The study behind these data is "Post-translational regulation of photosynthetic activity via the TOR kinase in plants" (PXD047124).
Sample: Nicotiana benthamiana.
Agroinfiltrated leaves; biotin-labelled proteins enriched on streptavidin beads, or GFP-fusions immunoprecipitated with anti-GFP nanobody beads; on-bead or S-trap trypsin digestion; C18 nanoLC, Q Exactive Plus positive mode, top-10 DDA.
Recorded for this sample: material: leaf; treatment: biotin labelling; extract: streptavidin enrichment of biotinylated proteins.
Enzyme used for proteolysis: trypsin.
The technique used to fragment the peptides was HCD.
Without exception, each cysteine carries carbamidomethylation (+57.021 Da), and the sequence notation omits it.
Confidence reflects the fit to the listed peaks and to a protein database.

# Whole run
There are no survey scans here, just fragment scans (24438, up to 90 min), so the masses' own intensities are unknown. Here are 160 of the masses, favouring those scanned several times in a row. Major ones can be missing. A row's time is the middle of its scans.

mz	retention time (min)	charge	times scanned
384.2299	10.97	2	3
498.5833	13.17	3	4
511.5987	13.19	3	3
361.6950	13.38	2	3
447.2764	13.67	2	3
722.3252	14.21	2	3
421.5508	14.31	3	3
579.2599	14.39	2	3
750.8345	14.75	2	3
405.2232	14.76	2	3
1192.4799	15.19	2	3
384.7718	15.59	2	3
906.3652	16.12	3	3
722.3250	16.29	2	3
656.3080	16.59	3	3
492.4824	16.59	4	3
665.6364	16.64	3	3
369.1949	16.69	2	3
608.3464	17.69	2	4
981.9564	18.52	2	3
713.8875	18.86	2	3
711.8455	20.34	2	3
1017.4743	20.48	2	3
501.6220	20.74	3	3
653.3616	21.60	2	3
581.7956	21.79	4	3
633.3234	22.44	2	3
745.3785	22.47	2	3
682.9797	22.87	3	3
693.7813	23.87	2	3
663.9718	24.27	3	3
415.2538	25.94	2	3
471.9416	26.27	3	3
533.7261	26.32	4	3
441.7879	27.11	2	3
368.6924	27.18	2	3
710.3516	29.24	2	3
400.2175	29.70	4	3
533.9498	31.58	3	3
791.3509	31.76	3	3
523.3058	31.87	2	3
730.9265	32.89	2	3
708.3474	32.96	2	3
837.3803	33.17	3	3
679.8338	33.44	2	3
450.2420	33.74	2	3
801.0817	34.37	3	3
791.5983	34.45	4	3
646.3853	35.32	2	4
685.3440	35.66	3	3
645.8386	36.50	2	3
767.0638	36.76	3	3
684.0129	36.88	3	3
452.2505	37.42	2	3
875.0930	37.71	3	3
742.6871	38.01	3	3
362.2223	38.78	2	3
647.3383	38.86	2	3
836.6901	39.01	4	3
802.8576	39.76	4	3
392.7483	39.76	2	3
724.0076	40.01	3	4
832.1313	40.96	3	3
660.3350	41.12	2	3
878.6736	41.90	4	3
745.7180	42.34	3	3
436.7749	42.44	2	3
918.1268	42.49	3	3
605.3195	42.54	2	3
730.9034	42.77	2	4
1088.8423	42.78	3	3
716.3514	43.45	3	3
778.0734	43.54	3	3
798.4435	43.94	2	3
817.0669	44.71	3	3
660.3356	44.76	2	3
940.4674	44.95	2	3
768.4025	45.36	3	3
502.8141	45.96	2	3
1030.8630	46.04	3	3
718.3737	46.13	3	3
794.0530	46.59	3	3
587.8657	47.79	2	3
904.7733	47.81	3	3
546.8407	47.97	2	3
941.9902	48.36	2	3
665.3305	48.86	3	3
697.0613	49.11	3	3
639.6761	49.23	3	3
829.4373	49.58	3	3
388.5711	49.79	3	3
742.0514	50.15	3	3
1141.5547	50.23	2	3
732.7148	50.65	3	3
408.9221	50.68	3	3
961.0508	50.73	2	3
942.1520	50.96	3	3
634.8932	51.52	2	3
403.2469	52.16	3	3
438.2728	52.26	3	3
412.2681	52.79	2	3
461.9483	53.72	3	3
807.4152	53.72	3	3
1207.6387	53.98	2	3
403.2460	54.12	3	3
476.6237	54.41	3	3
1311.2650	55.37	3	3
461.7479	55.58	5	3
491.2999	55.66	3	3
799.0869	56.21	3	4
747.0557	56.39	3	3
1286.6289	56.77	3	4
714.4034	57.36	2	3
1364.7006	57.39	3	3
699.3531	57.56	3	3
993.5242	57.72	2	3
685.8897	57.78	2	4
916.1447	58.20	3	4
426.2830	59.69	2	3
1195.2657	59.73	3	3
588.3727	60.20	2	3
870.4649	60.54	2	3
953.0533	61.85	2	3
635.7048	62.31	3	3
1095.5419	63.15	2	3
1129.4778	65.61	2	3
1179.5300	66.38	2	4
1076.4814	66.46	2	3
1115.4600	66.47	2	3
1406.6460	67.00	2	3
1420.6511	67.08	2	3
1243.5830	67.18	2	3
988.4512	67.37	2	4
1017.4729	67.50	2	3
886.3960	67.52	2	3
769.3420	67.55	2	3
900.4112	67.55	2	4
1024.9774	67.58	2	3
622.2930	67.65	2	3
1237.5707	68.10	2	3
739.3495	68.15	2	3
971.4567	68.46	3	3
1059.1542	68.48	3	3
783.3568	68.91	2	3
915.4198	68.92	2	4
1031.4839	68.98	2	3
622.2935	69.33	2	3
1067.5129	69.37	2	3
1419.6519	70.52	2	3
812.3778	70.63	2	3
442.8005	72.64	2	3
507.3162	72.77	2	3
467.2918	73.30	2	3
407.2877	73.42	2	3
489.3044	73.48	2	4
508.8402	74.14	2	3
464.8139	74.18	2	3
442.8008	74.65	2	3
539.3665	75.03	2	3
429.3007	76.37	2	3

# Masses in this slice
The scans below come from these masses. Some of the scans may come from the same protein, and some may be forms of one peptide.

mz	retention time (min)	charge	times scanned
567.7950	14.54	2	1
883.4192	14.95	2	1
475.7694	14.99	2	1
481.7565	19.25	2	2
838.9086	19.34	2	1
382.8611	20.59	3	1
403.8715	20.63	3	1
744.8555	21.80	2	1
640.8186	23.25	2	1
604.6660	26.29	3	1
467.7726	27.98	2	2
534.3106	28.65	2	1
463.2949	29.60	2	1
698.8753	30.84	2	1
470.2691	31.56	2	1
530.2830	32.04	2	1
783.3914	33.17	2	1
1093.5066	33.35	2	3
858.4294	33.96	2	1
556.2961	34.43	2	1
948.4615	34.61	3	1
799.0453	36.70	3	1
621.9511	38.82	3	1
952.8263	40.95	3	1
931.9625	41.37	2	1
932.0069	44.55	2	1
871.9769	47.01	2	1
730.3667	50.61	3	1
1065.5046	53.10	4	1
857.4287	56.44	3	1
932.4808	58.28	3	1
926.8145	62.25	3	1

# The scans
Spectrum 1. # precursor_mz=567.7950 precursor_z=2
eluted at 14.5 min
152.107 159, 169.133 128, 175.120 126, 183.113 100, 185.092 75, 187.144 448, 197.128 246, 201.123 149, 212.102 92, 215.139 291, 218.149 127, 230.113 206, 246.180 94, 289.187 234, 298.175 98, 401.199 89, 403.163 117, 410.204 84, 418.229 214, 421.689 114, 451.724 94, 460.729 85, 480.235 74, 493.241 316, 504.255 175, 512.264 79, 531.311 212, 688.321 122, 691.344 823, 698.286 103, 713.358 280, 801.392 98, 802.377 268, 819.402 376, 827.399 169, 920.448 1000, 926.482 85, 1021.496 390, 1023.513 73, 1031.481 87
Best candidate: LTTQCLEAAK (confident, 99%)
From: Methyltransferase (LOC104213731, A0A1U7V5B8, Nicotiana sylvestris)
Peak labels:
  920.45 y8
  691.34 y6
  187.14 a2
  1021.50 y9
  819.40 y7
  215.14 b2
  802.38 y7-NH3
  197.13 b2-H2O
  289.19 y3
  418.23 y4
  531.31 y5
  230.11 internal TQ
  201.12 y2-NH3
  218.15 y2
  403.16 internal CLE
  801.39 y7-H2O
  298.18 b3-H2O
  451.72 y8-H2O^2+
  212.10 internal TQ-H2O
  401.20 y4-NH3
  460.73 y8^2+
  410.20 y7^2+

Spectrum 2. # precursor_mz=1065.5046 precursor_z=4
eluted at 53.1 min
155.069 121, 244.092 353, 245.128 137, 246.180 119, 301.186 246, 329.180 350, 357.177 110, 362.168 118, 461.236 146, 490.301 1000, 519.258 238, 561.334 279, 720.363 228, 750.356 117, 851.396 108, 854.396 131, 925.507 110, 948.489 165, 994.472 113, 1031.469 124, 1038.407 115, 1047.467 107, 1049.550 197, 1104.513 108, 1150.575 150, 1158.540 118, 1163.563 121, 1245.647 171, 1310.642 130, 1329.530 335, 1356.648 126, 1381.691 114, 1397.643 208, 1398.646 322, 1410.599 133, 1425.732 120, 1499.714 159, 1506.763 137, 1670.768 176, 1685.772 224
Best candidate: unknown

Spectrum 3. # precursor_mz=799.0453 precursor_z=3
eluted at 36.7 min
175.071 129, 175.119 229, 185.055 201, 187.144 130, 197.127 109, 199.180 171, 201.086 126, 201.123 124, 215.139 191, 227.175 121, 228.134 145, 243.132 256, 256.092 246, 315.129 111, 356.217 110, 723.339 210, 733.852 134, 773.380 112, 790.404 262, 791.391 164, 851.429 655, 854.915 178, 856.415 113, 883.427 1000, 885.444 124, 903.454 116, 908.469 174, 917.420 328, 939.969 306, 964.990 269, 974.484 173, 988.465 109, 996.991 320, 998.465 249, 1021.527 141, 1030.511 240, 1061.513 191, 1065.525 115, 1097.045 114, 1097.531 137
Best candidate: DSAENLGELLM(+15.99)GDRIENSPYR (probable, 90%)
From: Transmembrane 9 superfamily member (LOC104225595, A0A1U7W6T4, Nicotiana sylvestris)
Peak labels:
  883.43 y15^2+
  851.43 y15-CH4SO^2+
  996.99 y17^2+
  939.97 y16^2+
  964.99 y17-CH4SO^2+
  790.40 y13^2+
  243.13 internal EL
  256.09 b3-H2O
  175.12 y1
  185.06 b2-H2O
  215.14 internal EL-CO
  1061.51 y18^2+
  854.92 y14^2+
  199.18 internal LL-CO
  228.13 internal NL
  733.85 y12^2+
  175.07 a2
  201.09 internal AE
  227.18 internal LL
  1097.05 y19^2+
  315.13 internal AEN
  356.22 internal ELL
  988.47 y17-NH3^2+

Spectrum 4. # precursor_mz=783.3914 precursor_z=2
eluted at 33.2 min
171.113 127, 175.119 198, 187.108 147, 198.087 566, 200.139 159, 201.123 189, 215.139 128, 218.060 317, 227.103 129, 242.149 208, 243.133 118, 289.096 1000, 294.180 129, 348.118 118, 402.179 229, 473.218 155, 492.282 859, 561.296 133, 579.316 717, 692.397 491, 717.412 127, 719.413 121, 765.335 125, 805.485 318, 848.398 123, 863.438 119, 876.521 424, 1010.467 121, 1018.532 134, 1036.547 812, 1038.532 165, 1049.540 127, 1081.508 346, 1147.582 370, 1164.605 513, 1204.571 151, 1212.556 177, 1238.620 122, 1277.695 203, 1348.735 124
Best candidate: GCALQCAILSPTFK (confident, 99%)
From: Heat shock 70 kDa protein 15-like (LOC107784103, A0A1S3Z8Y2, Nicotiana tabacum)
Peak labels:
  289.10 b3
  492.28 y4
  1036.55 y9
  579.32 y5
  1164.61 y10
  692.40 y6
  876.52 y8
  1147.58 y10-NH3
  805.49 y7
  218.06 b2
  402.18 b4
  242.15 internal LQ
  1277.70 y11
  201.12 internal LS
  473.22 internal CALQ
  1018.53 y9-H2O
  561.30 y5-H2O
  294.18 y2
  1348.74 y12

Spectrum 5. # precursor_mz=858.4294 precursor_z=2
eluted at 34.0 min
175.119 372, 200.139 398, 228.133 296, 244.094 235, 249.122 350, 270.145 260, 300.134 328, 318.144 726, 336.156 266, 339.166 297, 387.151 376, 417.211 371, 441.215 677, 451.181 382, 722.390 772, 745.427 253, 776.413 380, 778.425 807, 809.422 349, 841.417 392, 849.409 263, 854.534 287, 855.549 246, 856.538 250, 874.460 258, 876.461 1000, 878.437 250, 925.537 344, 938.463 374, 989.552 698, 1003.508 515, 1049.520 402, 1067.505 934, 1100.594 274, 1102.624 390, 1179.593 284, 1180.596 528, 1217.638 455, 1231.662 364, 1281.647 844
Best candidate: FTSVTIEESPAIM(+15.99)FK (confident, 99%)
From: phosphoribosylformylglycinamidine synthase (LOC107771670, A0A1S3Y367, Nicotiana tabacum)
Peak labels:
  1067.51 y9
  1281.65 y11
  722.39 y6
  318.14 b3-H2O
  441.22 y3
  1180.60 y10
  1003.51 y9-CH4SO
  1217.64 y11-CH4SO
  938.46 y8
  417.21 b4-H2O
  249.12 b2
  809.42 y7
  336.16 b3
  874.46 y8-CH4SO
  745.43 y7-CH4SO

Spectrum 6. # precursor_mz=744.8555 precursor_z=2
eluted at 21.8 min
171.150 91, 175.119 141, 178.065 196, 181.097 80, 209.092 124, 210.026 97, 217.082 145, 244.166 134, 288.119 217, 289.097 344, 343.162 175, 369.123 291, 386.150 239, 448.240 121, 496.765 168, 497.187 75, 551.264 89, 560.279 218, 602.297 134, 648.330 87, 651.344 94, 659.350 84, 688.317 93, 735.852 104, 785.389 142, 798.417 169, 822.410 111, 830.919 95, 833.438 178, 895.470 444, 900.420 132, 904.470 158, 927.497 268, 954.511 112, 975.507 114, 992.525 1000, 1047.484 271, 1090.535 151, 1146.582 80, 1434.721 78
Best candidate: INDVFDHVSDATR (confident, 99%)
From: mitogen-activated protein kinase (MPK13, I7EE96, Nicotiana tabacum)
Peak labels:
  1047.48 y9
  343.16 b3
  785.39 y7
  175.12 y1
  900.42 y8
  735.85 p-H2O^2+
  688.32 y12^2+
  648.33 y6

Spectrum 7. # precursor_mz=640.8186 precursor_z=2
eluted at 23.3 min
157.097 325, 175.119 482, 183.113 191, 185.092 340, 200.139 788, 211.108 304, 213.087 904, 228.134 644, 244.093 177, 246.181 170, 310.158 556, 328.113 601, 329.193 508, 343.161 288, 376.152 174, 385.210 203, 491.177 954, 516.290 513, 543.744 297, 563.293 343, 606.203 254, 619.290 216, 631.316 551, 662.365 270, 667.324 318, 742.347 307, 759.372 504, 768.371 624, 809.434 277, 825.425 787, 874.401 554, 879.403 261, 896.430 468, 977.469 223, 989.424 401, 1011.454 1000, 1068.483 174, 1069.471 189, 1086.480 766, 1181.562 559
Best candidate: VGLDQTCNFVK (confident, 99%)
From: Methyltransferase (LOC104213731, A0A1U7V5B8, Nicotiana sylvestris)
Peak labels:
  1011.45 y8
  768.37 y6
  1181.56 y10
  896.43 y7
  157.10 b2
  667.32 y5
  879.40 y7-NH3
  385.21 b4
  246.18 y2

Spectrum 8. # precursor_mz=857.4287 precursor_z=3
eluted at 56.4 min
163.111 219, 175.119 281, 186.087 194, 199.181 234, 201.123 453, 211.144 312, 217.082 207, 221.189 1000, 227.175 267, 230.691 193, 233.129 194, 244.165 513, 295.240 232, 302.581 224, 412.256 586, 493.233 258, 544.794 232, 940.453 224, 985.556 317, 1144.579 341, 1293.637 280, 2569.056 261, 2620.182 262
Best candidate: not identified

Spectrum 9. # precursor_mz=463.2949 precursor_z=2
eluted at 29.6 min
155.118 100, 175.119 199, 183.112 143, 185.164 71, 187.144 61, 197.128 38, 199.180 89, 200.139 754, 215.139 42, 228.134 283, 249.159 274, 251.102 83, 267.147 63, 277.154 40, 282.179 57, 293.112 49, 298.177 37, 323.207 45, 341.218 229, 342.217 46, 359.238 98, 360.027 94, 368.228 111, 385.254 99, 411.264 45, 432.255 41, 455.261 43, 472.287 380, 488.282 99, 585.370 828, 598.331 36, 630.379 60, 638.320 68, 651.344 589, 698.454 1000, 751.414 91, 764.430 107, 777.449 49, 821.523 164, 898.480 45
Best candidate: NLLLSPLR (confident, 99%)
From: Alpha-dioxygenase PIOX (PIOX, A0A1S3ZX38, Nicotiana tabacum)
Peak labels:
  698.45 y6
  585.37 y5
  200.14 a2
  472.29 y4
  228.13 b2
  341.22 b3
  175.12 y1
  368.23 y3-NH3
  385.25 y3
  323.21 b3-H2O
  455.26 y4-NH3
  298.18 internal LSP
Another precursor seems to contribute: YLYEIAR (2+), giving b2 277.15, y3 359.24, y4 488.28, y5 651.34, y6 764.43

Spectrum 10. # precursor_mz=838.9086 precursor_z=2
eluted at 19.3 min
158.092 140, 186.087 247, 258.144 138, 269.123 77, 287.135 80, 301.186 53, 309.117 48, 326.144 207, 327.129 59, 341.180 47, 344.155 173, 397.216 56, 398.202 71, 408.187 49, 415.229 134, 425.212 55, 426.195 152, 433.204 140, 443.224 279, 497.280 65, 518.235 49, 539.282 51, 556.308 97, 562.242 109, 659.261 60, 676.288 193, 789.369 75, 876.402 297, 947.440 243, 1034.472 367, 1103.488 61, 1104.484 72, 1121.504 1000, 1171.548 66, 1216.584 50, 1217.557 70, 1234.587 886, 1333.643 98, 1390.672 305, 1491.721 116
Best candidate: NATGVISSASLNEGNDK (confident, 99%)
From: AvrPto-interacting protein 1 (API1, A0A1P8SF08, Nicotiana benthamiana)
Peak labels:
  1121.50 y11
  1234.59 y12
  1034.47 y10
  1390.67 y14
  876.40 y8
  443.22 b5
  186.09 b2
  947.44 y9
  326.14 b4-H2O
  676.29 y6
  344.16 b4
  426.20 b5-NH3
  158.09 a2
  433.20 y4
  258.14 internal TGV
  415.23 a5
  1491.72 y15
  562.24 y5
  556.31 b6
  287.14 b3
  269.12 b3-H2O
  789.37 y7
  1104.48 y11-NH3
  1217.56 y12-NH3
  1103.49 y11-H2O
  659.26 y6-NH3
  327.13 b4-NH3
  425.21 b5-H2O
  539.28 b6-NH3
  1216.58 y12-H2O

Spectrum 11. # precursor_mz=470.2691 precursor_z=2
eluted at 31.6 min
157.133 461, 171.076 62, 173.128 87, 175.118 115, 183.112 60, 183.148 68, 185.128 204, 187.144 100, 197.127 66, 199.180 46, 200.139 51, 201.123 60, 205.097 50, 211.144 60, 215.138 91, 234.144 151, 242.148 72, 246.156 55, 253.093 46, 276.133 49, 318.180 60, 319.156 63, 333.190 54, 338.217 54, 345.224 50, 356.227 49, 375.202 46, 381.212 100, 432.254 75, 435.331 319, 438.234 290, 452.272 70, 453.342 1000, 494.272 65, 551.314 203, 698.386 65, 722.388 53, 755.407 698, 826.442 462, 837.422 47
Best candidate: LAGFLGFSK (confident, 99%)
From: Uncharacterized protein LOC104242074 (LOC104242074, A0A1U7Y945, Nicotiana sylvestris)
Peak labels:
  755.41 y7
  826.44 y8
  157.13 a2
  438.23 y4
  185.13 b2
  551.31 y5
  234.14 y2
  381.21 y3
  242.15 b3
  698.39 y6
  318.18 internal GFL
  205.10 internal GF
  276.13 internal AGF
  375.20 internal GFLG

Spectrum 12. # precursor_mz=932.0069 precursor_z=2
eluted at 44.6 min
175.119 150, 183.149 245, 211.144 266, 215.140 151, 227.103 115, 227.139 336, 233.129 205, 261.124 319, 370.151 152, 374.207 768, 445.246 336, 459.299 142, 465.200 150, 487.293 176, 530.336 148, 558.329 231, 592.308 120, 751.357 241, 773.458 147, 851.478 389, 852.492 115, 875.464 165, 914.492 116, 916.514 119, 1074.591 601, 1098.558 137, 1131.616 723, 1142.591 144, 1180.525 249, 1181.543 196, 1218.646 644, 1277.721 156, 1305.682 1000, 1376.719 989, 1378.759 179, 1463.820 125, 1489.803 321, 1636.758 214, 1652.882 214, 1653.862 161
Best candidate: LPYLASSGPGFALLETAR (confident, 99%)
From: Uncharacterized protein LOC104234896 (LOC104234896, A0A1U7XK25, Nicotiana sylvestris)
Peak labels:
  1305.68 y13
  1376.72 y14
  374.21 b3
  1131.62 y11
  1218.65 y12
  1074.59 y10
  445.25 internal PYLA
  1489.80 y15
  261.12 internal PY
  211.14 b2
  183.15 a2
  558.33 b5
  233.13 internal PY-CO
  487.29 b4
  875.46 y17^2+
  175.12 y1
  530.34 a5
  773.46 y7
  459.30 a4

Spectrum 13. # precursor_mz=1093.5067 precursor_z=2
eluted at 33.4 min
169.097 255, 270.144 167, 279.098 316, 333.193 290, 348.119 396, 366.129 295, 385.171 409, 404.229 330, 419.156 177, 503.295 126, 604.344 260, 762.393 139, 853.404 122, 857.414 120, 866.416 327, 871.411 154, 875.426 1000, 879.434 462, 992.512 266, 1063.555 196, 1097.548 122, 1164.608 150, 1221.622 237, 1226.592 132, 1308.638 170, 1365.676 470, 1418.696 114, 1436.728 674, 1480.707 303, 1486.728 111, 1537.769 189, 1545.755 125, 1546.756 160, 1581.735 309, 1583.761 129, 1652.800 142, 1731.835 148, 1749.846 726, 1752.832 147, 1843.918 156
Best candidate: TAEEAM(+15.99)TPIESTFSLDVNSK (likely, 80%)
From: DUF21 domain-containing protein At4g14240-like (LOC104240117, A0A1U7Y343, Nicotiana sylvestris), if the peptide is right
Peak labels:
  1436.73 y13
  992.51 y9-H2O
  1537.77 y14
  762.39 y7
  1226.59 y11
  1097.55 y10

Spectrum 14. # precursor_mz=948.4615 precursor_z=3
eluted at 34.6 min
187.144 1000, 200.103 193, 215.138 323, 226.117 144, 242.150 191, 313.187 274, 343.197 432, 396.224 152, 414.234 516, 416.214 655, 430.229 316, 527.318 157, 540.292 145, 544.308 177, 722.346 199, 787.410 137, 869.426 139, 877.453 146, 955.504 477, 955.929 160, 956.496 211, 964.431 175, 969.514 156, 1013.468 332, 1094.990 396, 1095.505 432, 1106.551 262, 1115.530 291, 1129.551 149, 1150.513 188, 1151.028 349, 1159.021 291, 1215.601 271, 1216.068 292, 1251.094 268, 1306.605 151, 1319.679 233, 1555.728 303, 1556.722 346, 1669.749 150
Best candidate: TLQALQYVQENPDEVCPAGWKPGDK (confident, 99%)
From: thioredoxin-dependent peroxiredoxin (LOC104245700, A0A1U7YLE7, Nicotiana sylvestris)
Peak labels:
  187.14 a2
  416.21 y4
  414.23 b4
  955.50 y9
  343.20 b3
  1094.99 y19^2+
  1556.72 y14 isotope
  1013.47 y18^2+
  215.14 b2
  1555.73 y14
  1115.53 y10
  1159.02 y20^2+
  313.19 internal LQA
  1251.09 y22^2+
  200.10 internal QA
  242.15 internal LQ
  1150.51 y20-NH3^2+
  544.31 y5
  527.32 b5
  396.22 b4-H2O
  1306.61 y23-NH3^2+
  1669.75 y15
  540.29 internal PAGWK
  226.12 internal PAG
  787.41 y7

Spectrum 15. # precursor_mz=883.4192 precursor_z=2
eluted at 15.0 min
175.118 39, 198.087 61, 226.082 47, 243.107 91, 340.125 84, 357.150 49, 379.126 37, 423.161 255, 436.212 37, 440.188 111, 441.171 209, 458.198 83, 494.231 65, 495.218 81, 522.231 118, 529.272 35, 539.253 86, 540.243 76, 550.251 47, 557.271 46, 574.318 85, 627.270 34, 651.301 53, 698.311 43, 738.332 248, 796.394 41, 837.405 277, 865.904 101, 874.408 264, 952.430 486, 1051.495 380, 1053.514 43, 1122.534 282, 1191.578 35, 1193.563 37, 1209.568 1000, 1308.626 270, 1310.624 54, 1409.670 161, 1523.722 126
Best candidate: QNNTVSAVDVSTNSSSR (confident, 99%)
From: AvrPto-interacting protein 1 (API1, A0A1P8SF08, Nicotiana benthamiana)
Peak labels:
  1209.57 y12
  952.43 y9
  1051.50 y10
  1122.53 y11
  837.41 y8
  1308.63 y13
  874.41 p-H2O^2+
  738.33 y7
  441.17 b4-NH3
  1409.67 y14
  1523.72 y15
  440.19 b4-H2O
  243.11 b2
  539.25 b5-H2O
  340.13 b3-NH3
  458.20 b4
  540.24 b5-NH3
  651.30 y6
  357.15 b3
  226.08 b2-NH3
  550.25 y5
  557.27 b5
  698.31 b7-NH3
  796.39 b8-H2O
  175.12 y1
  436.21 y4
  529.27 a5
  627.27 b6-NH3

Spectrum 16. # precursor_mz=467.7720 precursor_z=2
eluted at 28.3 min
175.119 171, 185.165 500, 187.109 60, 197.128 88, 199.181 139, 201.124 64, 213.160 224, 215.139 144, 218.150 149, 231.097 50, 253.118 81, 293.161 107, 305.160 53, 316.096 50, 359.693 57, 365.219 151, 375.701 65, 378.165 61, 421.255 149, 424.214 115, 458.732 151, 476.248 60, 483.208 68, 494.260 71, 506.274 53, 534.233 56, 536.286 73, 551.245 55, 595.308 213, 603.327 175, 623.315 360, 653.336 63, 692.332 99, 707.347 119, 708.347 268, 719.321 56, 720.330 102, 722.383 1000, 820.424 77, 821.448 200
Best candidate: LVVSDVFR (confident, 99%)
From: a variant or close relative of Transmembrane 9 superfamily member (LOC104225595, A0A1U7W6T4, Nicotiana sylvestris)
Peak labels:
  722.38 y6
  185.17 a2
  623.32 y5
  213.16 b2
  821.45 y7
  175.12 y1
  421.26 y3
  536.29 y4
  187.11 internal VS
  305.16 y2-NH3

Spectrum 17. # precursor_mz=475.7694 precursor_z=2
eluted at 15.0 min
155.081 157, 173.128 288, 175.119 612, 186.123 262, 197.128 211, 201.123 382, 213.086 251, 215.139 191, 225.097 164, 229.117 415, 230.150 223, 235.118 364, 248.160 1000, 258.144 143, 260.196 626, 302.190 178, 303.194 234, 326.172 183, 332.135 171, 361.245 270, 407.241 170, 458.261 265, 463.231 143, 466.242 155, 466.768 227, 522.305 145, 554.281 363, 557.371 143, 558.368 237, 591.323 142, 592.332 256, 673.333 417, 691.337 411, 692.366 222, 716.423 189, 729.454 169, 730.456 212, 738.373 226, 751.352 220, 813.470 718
Best candidate: HPDIVEIK (confident, 99%)
From: mitogen-activated protein kinase (MPK13, I7EE96, Nicotiana tabacum)
Peak labels:
  813.47 y7
  260.20 y2
  673.33 b6-H2O
  691.34 b6
  235.12 b2
  554.28 internal PDIVE
  466.77 p-H2O^2+
  716.42 y6
  326.17 internal PDI
  332.14 b3-H2O
  407.24 y7^2+
  463.23 b4

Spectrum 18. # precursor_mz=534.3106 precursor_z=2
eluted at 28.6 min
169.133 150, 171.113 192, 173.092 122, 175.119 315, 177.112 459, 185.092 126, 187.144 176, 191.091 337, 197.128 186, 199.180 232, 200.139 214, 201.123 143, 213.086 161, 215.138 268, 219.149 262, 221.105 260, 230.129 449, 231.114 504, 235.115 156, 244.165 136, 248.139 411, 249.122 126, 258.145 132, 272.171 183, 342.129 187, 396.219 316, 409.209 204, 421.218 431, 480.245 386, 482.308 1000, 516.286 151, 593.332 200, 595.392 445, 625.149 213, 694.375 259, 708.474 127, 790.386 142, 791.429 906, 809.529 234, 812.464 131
Best candidate: EETILPLPR (confident, 99%)
From: Acetate/butyrate--CoA ligase AAE7, peroxisomal-like (LOC104238582, A0A1U7XXL1, Nicotiana sylvestris)
Peak labels:
  482.31 y4
  595.39 y5
  175.12 y1
  809.53 y7
  342.13 b3-H2O
  272.17 y2
  708.47 y6
Another precursor seems to contribute: QFPTIGFEK (2+), giving y4 480.25, y5 593.33, y6 694.38, y7 791.43

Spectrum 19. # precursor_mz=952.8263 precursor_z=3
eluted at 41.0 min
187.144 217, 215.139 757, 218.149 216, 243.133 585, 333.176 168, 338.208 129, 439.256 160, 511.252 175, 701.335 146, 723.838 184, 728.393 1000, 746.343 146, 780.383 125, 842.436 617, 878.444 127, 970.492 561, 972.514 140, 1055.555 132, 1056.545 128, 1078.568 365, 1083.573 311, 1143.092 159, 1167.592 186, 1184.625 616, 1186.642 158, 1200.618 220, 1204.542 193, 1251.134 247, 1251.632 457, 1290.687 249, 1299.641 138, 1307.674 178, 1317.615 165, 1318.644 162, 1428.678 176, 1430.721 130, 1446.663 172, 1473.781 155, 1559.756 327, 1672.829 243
Best candidate: ELLTDEPFTREDLITIQNPNALDAK (confident, 99%)
From: Peptidyl-prolyl cis-trans isomerase CYP65 (LOC104249900, A0A1U7YKW9, Nicotiana sylvestris)
Peak labels:
  728.39 y7
  215.14 a2
  842.44 y8
  1184.63 y11
  243.13 b2
  970.49 y9
  1251.63 y22^2+ isotope
  1078.57 y19^2+
  1559.76 b13
  1083.57 y10
  1251.13 y22^2+
  1672.83 b14
  218.15 y2
  1167.59 y11-NH3
  723.84 b12^2+
  1307.67 y23^2+
  511.25 internal PNALD
  1446.66 b12
  333.18 y3
  439.26 b4-H2O
  1143.09 y20^2+
  701.34 b6
  746.34 internal PFTRED
  338.21 b3-H2O
  878.44 b15-H2O^2+
  780.38 b13^2+

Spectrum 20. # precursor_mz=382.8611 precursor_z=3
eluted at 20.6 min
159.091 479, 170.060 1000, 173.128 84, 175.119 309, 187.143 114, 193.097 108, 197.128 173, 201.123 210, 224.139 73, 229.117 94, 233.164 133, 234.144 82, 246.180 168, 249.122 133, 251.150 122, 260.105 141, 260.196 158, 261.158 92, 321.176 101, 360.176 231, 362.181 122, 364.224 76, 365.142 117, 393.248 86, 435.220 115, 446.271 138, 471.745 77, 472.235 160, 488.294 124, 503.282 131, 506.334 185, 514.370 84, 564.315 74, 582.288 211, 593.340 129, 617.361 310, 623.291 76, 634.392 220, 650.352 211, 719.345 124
Best candidate: WQLHFNSSK (confident, 99%)
From: Thioredoxin H2 (LOC104242606, A0A1U7XVF0, Nicotiana sylvestris)
Peak labels:
  159.09 imm. W
  360.18 y6^2+
  582.29 y5
  472.24 y8-NH3^2+
  719.35 y6
  435.22 y4
  321.18 y3
  234.14 y2
  471.75 y8-H2O^2+

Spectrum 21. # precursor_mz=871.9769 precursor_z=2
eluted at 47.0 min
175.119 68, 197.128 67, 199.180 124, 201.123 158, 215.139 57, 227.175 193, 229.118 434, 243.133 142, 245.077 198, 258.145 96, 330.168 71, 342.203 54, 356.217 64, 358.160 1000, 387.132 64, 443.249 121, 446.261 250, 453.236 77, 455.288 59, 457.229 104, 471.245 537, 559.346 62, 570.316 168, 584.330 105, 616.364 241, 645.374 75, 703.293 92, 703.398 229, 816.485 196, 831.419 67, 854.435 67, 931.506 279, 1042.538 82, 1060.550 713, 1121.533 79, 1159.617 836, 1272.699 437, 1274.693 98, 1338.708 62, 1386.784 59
Best candidate: IDELLVEDLSGLGLEK (likely, 75%)
Peak labels:
  358.16 b3
  1159.62 y11
  1060.55 y10
  471.25 b4
  1272.70 y12
  229.12 b2
  931.51 y9
  446.26 y4
  616.36 y6
  703.40 y7
  245.08 internal DE
  816.49 y8
  227.18 internal LL
  201.12 a2
  243.13 internal EL
  199.18 internal LL-CO
  443.25 a4
  584.33 b5
  457.23 internal LVED
  258.15 y2-H2O
  1042.54 y10-H2O
  453.24 b4-H2O
  330.17 a3
  356.22 internal ELL
  559.35 y5
  455.29 internal ELLV
  215.14 internal EL-CO
  342.20 internal LVE

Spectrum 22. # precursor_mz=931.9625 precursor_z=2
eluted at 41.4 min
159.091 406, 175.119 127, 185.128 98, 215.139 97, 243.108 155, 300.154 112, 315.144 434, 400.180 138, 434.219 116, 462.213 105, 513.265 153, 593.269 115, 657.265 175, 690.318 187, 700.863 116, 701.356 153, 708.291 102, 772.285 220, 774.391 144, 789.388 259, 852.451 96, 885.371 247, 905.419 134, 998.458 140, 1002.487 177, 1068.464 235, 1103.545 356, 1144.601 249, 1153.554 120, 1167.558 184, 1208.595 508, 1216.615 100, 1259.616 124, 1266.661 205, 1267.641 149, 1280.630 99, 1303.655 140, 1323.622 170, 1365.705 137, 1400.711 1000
Best candidate: AGWFPSITNVVNESQGR at M+1 (confident, 99%)
From: AvrPto-interacting protein 1 (API1, A0A1P8SF08, Nicotiana benthamiana)
Peak labels:
  1400.71 y13
  315.14 b3
  159.09 imm. W
  1103.55 y10
  789.39 y7
  690.32 y6
  1002.49 y9
  513.27 internal PSITN
  774.39 y14^2+
  1303.66 y12
  175.12 y1
  434.22 a4
  700.86 y13^2+
  462.21 b4
  1216.62 y11
  215.14 internal IT

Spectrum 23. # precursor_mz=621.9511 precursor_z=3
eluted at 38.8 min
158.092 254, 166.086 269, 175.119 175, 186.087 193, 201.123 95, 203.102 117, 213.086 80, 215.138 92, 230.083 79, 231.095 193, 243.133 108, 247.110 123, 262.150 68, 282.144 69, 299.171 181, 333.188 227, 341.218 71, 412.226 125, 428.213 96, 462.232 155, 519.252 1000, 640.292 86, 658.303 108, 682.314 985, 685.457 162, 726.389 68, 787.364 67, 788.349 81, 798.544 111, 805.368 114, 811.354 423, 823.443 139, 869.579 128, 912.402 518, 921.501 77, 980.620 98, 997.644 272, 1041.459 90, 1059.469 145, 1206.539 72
Best candidate: NALETEFFTEYGEASR (confident, 99%)
From: mitogen-activated protein kinase (MPK13, I7EE96, Nicotiana tabacum)
Peak labels:
  519.25 y5
  682.31 y6
  912.40 y8
  811.35 y7
  158.09 a2
  333.19 y3
  186.09 b2
  231.10 internal ET
  299.17 b3
  175.12 y1
  462.23 y4
  1059.47 y9
  203.10 internal ET-CO
  805.37 b7
  243.13 internal LE
  658.30 b6
  428.21 b4
  215.14 internal LE-CO
  1041.46 y9-H2O
  640.29 b6-H2O
  788.35 b7-NH3
  213.09 internal ET-H2O
  1206.54 y10
  282.14 b3-NH3
  262.15 y2
  787.36 b7-H2O
Another precursor seems to contribute: VM(+15.99)QALGVLLGVK (2+), giving b2 247.11, y7 685.46, y8 798.54, y9 869.58, y10 997.64

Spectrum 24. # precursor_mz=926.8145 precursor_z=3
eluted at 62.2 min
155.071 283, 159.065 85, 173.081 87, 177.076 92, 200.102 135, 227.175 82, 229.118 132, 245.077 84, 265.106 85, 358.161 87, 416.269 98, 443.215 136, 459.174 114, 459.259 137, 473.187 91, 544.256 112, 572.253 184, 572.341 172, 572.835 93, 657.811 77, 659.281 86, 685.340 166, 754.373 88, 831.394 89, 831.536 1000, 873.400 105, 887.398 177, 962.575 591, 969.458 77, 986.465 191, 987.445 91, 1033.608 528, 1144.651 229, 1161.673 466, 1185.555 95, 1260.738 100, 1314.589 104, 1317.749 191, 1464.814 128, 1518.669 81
Best candidate: IDVDELSDVAQEFGVQAMPTFLLLK (confident, 99%)
From: Thioredoxin H2 (LOC104242606, A0A1U7XVF0, Nicotiana sylvestris)
Peak labels:
  831.54 y7
  962.58 y8
  1033.61 y9
  1161.67 y10
  1144.65 y10-NH3
  986.47 b9
  1317.75 y12
  572.25 b5
  887.40 b8
  572.34 y10-H2O^2+
  685.34 b6
  459.26 internal PTFL
  443.22 b4
  200.10 internal AQ
  229.12 b2
  1464.81 y13
  459.17 internal DVDE
  544.26 a5
  1314.59 b12
  1260.74 y11
  416.27 y7^2+
  1185.56 b11
  572.84 y10-NH3^2+
  754.37 b7-H2O
  358.16 internal DEL
  245.08 internal DE
  227.18 internal LL
  1518.67 b14

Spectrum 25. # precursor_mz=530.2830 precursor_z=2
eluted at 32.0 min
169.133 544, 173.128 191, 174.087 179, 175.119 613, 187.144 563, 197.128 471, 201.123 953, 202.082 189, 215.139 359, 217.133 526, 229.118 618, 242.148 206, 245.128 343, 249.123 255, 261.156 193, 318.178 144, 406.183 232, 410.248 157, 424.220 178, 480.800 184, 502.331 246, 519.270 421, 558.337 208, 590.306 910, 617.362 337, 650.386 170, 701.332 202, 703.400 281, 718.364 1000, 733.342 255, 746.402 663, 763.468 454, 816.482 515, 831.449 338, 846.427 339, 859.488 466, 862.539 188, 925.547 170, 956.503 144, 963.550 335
Best candidate: DLLQAICAR (confident, 99%)
From: phosphoribosylformylglycinamidine synthase (LOC107771670, A0A1S3Y367, Nicotiana tabacum)
Peak labels:
  718.36 y6
  201.12 a2
  590.31 y5
  229.12 b2
  175.12 y1
  519.27 y4
  831.45 y7
  406.18 y3
  701.33 y6-NH3

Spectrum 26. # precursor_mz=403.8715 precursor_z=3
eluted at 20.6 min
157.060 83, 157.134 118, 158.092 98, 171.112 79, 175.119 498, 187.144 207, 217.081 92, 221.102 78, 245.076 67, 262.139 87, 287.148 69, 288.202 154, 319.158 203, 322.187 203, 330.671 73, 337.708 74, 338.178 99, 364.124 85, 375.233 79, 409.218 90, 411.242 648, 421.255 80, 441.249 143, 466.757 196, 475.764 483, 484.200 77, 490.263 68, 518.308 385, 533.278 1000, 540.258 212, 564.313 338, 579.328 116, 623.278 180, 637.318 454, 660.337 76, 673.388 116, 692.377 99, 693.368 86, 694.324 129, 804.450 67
Best candidate: GSDEFRPFVR (confident, 99%)
From: Protein RER1 (LOC104238541, A0A1U7XK13, Nicotiana sylvestris)
Peak labels:
  533.28 y8^2+
  411.24 y6^2+
  175.12 y1
  475.76 y7^2+
  518.31 y4
  466.76 y7-H2O^2+
  158.09 y1-NH3
  217.08 internal DE-CO
  421.26 y3
  337.71 y5^2+
  804.45 y6-NH3
  245.08 internal DE

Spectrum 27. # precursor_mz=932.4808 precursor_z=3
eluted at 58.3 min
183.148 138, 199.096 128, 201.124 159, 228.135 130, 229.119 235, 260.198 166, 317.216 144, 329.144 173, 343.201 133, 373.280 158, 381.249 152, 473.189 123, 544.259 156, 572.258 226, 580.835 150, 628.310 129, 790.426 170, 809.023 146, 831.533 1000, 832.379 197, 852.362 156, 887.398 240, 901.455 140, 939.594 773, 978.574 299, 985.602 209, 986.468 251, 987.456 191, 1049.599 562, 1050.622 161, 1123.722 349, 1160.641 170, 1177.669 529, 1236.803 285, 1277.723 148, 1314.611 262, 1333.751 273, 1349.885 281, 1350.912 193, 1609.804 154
Best candidate: IDVDELSDVAQEFGVQAM(+15.99)PTFLLLK at M+1 (confident, 99%)
From: Thioredoxin H2 (LOC104242606, A0A1U7XVF0, Nicotiana sylvestris)
Peak labels:
  831.53 y7
  1049.60 y9
  1177.67 y10
  978.57 y8
  1333.75 y12
  1314.61 b12
  986.47 b9
  887.40 b8
  229.12 b2
  572.26 b5
  329.14 internal AQE
  1160.64 y10-NH3
  260.20 y2
  201.12 a2
  373.28 y3
  544.26 a5
  317.22 y5^2+
  228.14 internal VQ

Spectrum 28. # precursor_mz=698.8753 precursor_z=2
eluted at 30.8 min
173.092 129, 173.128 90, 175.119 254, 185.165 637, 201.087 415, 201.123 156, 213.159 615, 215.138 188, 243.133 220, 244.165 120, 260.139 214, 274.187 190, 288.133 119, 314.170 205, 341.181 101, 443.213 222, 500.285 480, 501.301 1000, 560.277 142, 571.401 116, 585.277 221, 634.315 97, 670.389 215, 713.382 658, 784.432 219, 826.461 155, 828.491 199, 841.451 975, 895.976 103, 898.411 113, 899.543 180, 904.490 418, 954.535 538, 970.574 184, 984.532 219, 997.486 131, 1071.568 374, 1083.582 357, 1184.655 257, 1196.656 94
Best candidate: AEIELGNGLPEVR (confident, 99%)
From: Methyltransferase (LOC104213731, A0A1U7V5B8, Nicotiana sylvestris)
Peak labels:
  841.45 y8
  954.54 y9
  500.29 y4
  201.09 b2
  1083.58 y10
  175.12 y1
  443.21 b4
  784.43 y7
  670.39 y6
  314.17 b3
  274.19 y2
  173.09 a2
  1196.66 y11

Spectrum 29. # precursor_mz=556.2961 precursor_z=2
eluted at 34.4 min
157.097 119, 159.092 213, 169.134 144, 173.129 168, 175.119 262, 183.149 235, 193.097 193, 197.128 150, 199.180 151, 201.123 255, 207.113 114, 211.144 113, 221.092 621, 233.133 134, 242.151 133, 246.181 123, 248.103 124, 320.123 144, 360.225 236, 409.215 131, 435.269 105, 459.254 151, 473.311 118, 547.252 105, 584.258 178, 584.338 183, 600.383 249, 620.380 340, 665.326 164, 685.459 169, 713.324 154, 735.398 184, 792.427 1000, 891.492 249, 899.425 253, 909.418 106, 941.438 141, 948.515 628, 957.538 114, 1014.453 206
Best candidate: YGVGDFLNVK (probable, 90%)
From: a variant or close relative of Transmembrane 9 superfamily member (LOC104225595, A0A1U7W6T4, Nicotiana sylvestris)
Peak labels:
  792.43 y7
  948.52 y9
  221.09 b2
  620.38 y5
  891.49 y8
  360.23 y3
  193.10 a2
  735.40 y6
  320.12 internal GDF
  246.18 y2
  157.10 internal GV
  473.31 y4

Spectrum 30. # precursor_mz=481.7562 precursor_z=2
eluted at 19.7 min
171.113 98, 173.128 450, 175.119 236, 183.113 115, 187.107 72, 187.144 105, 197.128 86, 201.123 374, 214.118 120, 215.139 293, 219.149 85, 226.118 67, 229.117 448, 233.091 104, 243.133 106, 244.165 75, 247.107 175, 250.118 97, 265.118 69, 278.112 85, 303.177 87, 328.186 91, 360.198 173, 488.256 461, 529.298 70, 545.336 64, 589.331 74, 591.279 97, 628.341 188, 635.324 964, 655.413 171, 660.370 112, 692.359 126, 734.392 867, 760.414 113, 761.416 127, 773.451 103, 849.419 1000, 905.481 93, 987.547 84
Best candidate: IDVFQNAR (confident, 99%)
From: Heat shock 70 kDa protein 15-like (LOC107784103, A0A1S3Z8Y2, Nicotiana tabacum)
Peak labels:
  849.42 y7
  635.32 y5
  734.39 y6
  488.26 y4
  229.12 b2
  201.12 a2
  175.12 y1
  360.20 y3
  328.19 b3

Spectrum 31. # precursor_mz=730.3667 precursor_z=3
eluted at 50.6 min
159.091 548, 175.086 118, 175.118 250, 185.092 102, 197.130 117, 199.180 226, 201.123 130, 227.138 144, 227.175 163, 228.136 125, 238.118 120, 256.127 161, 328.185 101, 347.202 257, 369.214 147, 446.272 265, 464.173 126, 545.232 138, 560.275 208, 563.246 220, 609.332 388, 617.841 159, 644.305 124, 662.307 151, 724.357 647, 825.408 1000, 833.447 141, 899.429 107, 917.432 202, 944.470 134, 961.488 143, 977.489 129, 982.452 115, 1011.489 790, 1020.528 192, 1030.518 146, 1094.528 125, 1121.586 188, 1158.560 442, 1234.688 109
Best candidate: VSFNDVPSAIFWTDYVATR at M+1 (confident, 99%)
From: mitogen-activated protein kinase (MPK13, I7EE96, Nicotiana tabacum)
Peak labels:
  825.41 y7
  1011.49 y8
  724.36 y6
  159.09 imm. W
  1158.56 y9
  609.33 y5
  446.27 y4
  347.20 y3
  175.12 y1
  563.25 b5
  917.43 b9
  256.13 internal PSA
  662.31 b6
  369.21 internal PSAI
  1030.52 b10
  545.23 b5-H2O
  464.17 internal SFND
  644.31 b6-H2O
  238.12 internal PSA-H2O
  197.13 internal VP
  899.43 b9-H2O
  185.09 internal PS

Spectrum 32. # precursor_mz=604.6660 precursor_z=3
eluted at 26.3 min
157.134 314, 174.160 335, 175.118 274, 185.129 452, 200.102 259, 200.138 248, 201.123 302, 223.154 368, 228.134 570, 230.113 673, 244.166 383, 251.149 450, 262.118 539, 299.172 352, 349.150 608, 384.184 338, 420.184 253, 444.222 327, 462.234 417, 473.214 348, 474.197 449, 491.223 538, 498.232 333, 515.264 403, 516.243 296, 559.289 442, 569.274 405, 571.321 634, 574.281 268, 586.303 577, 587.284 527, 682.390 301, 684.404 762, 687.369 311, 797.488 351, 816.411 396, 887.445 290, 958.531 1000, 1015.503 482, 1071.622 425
Best candidate: KASASEIEAQLIAQQPK (confident, 99%)
From: AvrPto-interacting protein 1 (API1, A0A1P8SF08, Nicotiana benthamiana)
Peak labels:
  684.40 y6
  230.11 internal ASA
  571.32 y5
  1015.50 b10
  816.41 b8
  244.17 y2
  797.49 y7
  444.22 b9^2+
  687.37 b7
  887.45 b9
  574.28 b6
  200.14 b2

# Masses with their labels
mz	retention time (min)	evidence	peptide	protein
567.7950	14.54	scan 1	LTTQCLEAAK	Methyltransferase (A0A1U7V5B8)
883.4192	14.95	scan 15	QNNTVSAVDVSTNSSSR	API1
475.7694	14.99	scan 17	HPDIVEIK	MPK13
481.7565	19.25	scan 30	IDVFQNAR	Heat shock 70 kDa protein 15-like (A0A1S3Z8Y2)
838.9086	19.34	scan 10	NATGVISSASLNEGNDK	API1
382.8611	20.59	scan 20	WQLHFNSSK	Thioredoxin H2 (A0A1U7XVF0)
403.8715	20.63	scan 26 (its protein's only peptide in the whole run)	GSDEFRPFVR	Protein RER1 (A0A1U7XK13) (rests on one peptide)
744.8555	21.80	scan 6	INDVFDHVSDATR	MPK13
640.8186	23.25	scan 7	VGLDQTCNFVK	Methyltransferase (A0A1U7V5B8)
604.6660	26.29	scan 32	KASASEIEAQLIAQQPK	API1
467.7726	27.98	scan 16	LVVSDVFR	a variant or close relative of Transmembrane 9 superfamily member (A0A1U7W6T4)
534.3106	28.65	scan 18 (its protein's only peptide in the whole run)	EETILPLPR	Acetate/butyrate--CoA ligase AAE7, peroxisomal-like (A0A1U7XXL1) (rests on one peptide)
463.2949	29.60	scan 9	NLLLSPLR	PIOX
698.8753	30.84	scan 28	AEIELGNGLPEVR	Methyltransferase (A0A1U7V5B8)
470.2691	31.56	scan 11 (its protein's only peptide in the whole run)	LAGFLGFSK	Uncharacterized protein LOC104242074 (A0A1U7Y945) (rests on one peptide)
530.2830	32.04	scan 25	DLLQAICAR	phosphoribosylformylglycinamidine synthase (A0A1S3Y367)
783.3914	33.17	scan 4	GCALQCAILSPTFK	Heat shock 70 kDa protein 15-like (A0A1S3Z8Y2)
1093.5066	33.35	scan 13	TAEEAM(+15.99)TPIESTFSLDVNSK (uncertain)	DUF21 domain-containing protein At4g14240-like (A0A1U7Y343), if the peptide is right
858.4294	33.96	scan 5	FTSVTIEESPAIM(+15.99)FK	phosphoribosylformylglycinamidine synthase (A0A1S3Y367)
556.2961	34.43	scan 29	YGVGDFLNVK	a variant or close relative of Transmembrane 9 superfamily member (A0A1U7W6T4)
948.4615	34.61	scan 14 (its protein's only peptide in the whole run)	TLQALQYVQENPDEVCPAGWKPGDK	thioredoxin-dependent peroxiredoxin (A0A1U7YLE7) (rests on one peptide)
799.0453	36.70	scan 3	DSAENLGELLM(+15.99)GDRIENSPYR	Transmembrane 9 superfamily member (A0A1U7W6T4)
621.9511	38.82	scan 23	NALETEFFTEYGEASR	MPK13
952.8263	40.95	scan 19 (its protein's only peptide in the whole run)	ELLTDEPFTREDLITIQNPNALDAK	Peptidyl-prolyl cis-trans isomerase CYP65 (A0A1U7YKW9) (rests on one peptide)
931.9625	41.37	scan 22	AGWFPSITNVVNESQGR at M+1	API1
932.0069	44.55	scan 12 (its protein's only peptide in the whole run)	LPYLASSGPGFALLETAR	Uncharacterized protein LOC104234896 (A0A1U7XK25) (rests on one peptide)
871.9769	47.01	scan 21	IDELLVEDLSGLGLEK (uncertain)	-
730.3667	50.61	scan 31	VSFNDVPSAIFWTDYVATR at M+1	MPK13
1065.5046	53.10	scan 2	not assigned	-
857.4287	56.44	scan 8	not assigned	-
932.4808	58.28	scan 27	IDVDELSDVAQEFGVQAM(+15.99)PTFLLLK at M+1	Thioredoxin H2 (A0A1U7XVF0)
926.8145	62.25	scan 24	IDVDELSDVAQEFGVQAMPTFLLLK	Thioredoxin H2 (A0A1U7XVF0)

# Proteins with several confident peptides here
- Scans 1, 7 and 28: 3 peptides of Methyltransferase (LOC104213731, A0A1U7V5B8, Nicotiana sylvestris). These scans cover residues 146-156 and 224-246 of its 346 residues.
- Scans 3, 16 and 29: 3 peptides of Transmembrane 9 superfamily member (LOC104225595, A0A1U7W6T4, Nicotiana sylvestris) or of its close relatives.
- Scans 4 and 30: 2 peptides of Heat shock 70 kDa protein 15-like (LOC107784103, A0A1S3Z8Y2, Nicotiana tabacum). These scans cover residues 252-259 and 372-385 of its 854 residues.
- Scans 5 and 25: 2 peptides of phosphoribosylformylglycinamidine synthase (LOC107771670, A0A1S3Y367, Nicotiana tabacum). These scans cover residues 656-664 and 1287-1301 of its 1417 residues.
- Scans 6, 17, 23 and 31: 4 peptides of mitogen-activated protein kinase (MPK13, I7EE96, Nicotiana tabacum). These scans cover residues 84-99, 131-143, 156-163 and 250-268 of its 590 residues.
- Scans 10, 15, 22 and 32: 4 peptides of AvrPto-interacting protein 1 (API1, A0A1P8SF08, Nicotiana benthamiana). These scans cover residues 669-685, 689-705, 780-796 and 802-818 of its 935 residues.
- Scans 20, 24 and 27: 2 peptides of Thioredoxin H2 (LOC104242606, A0A1U7XVF0, Nicotiana sylvestris). These scans cover residues 39-47 and 87-111 of its 142 residues.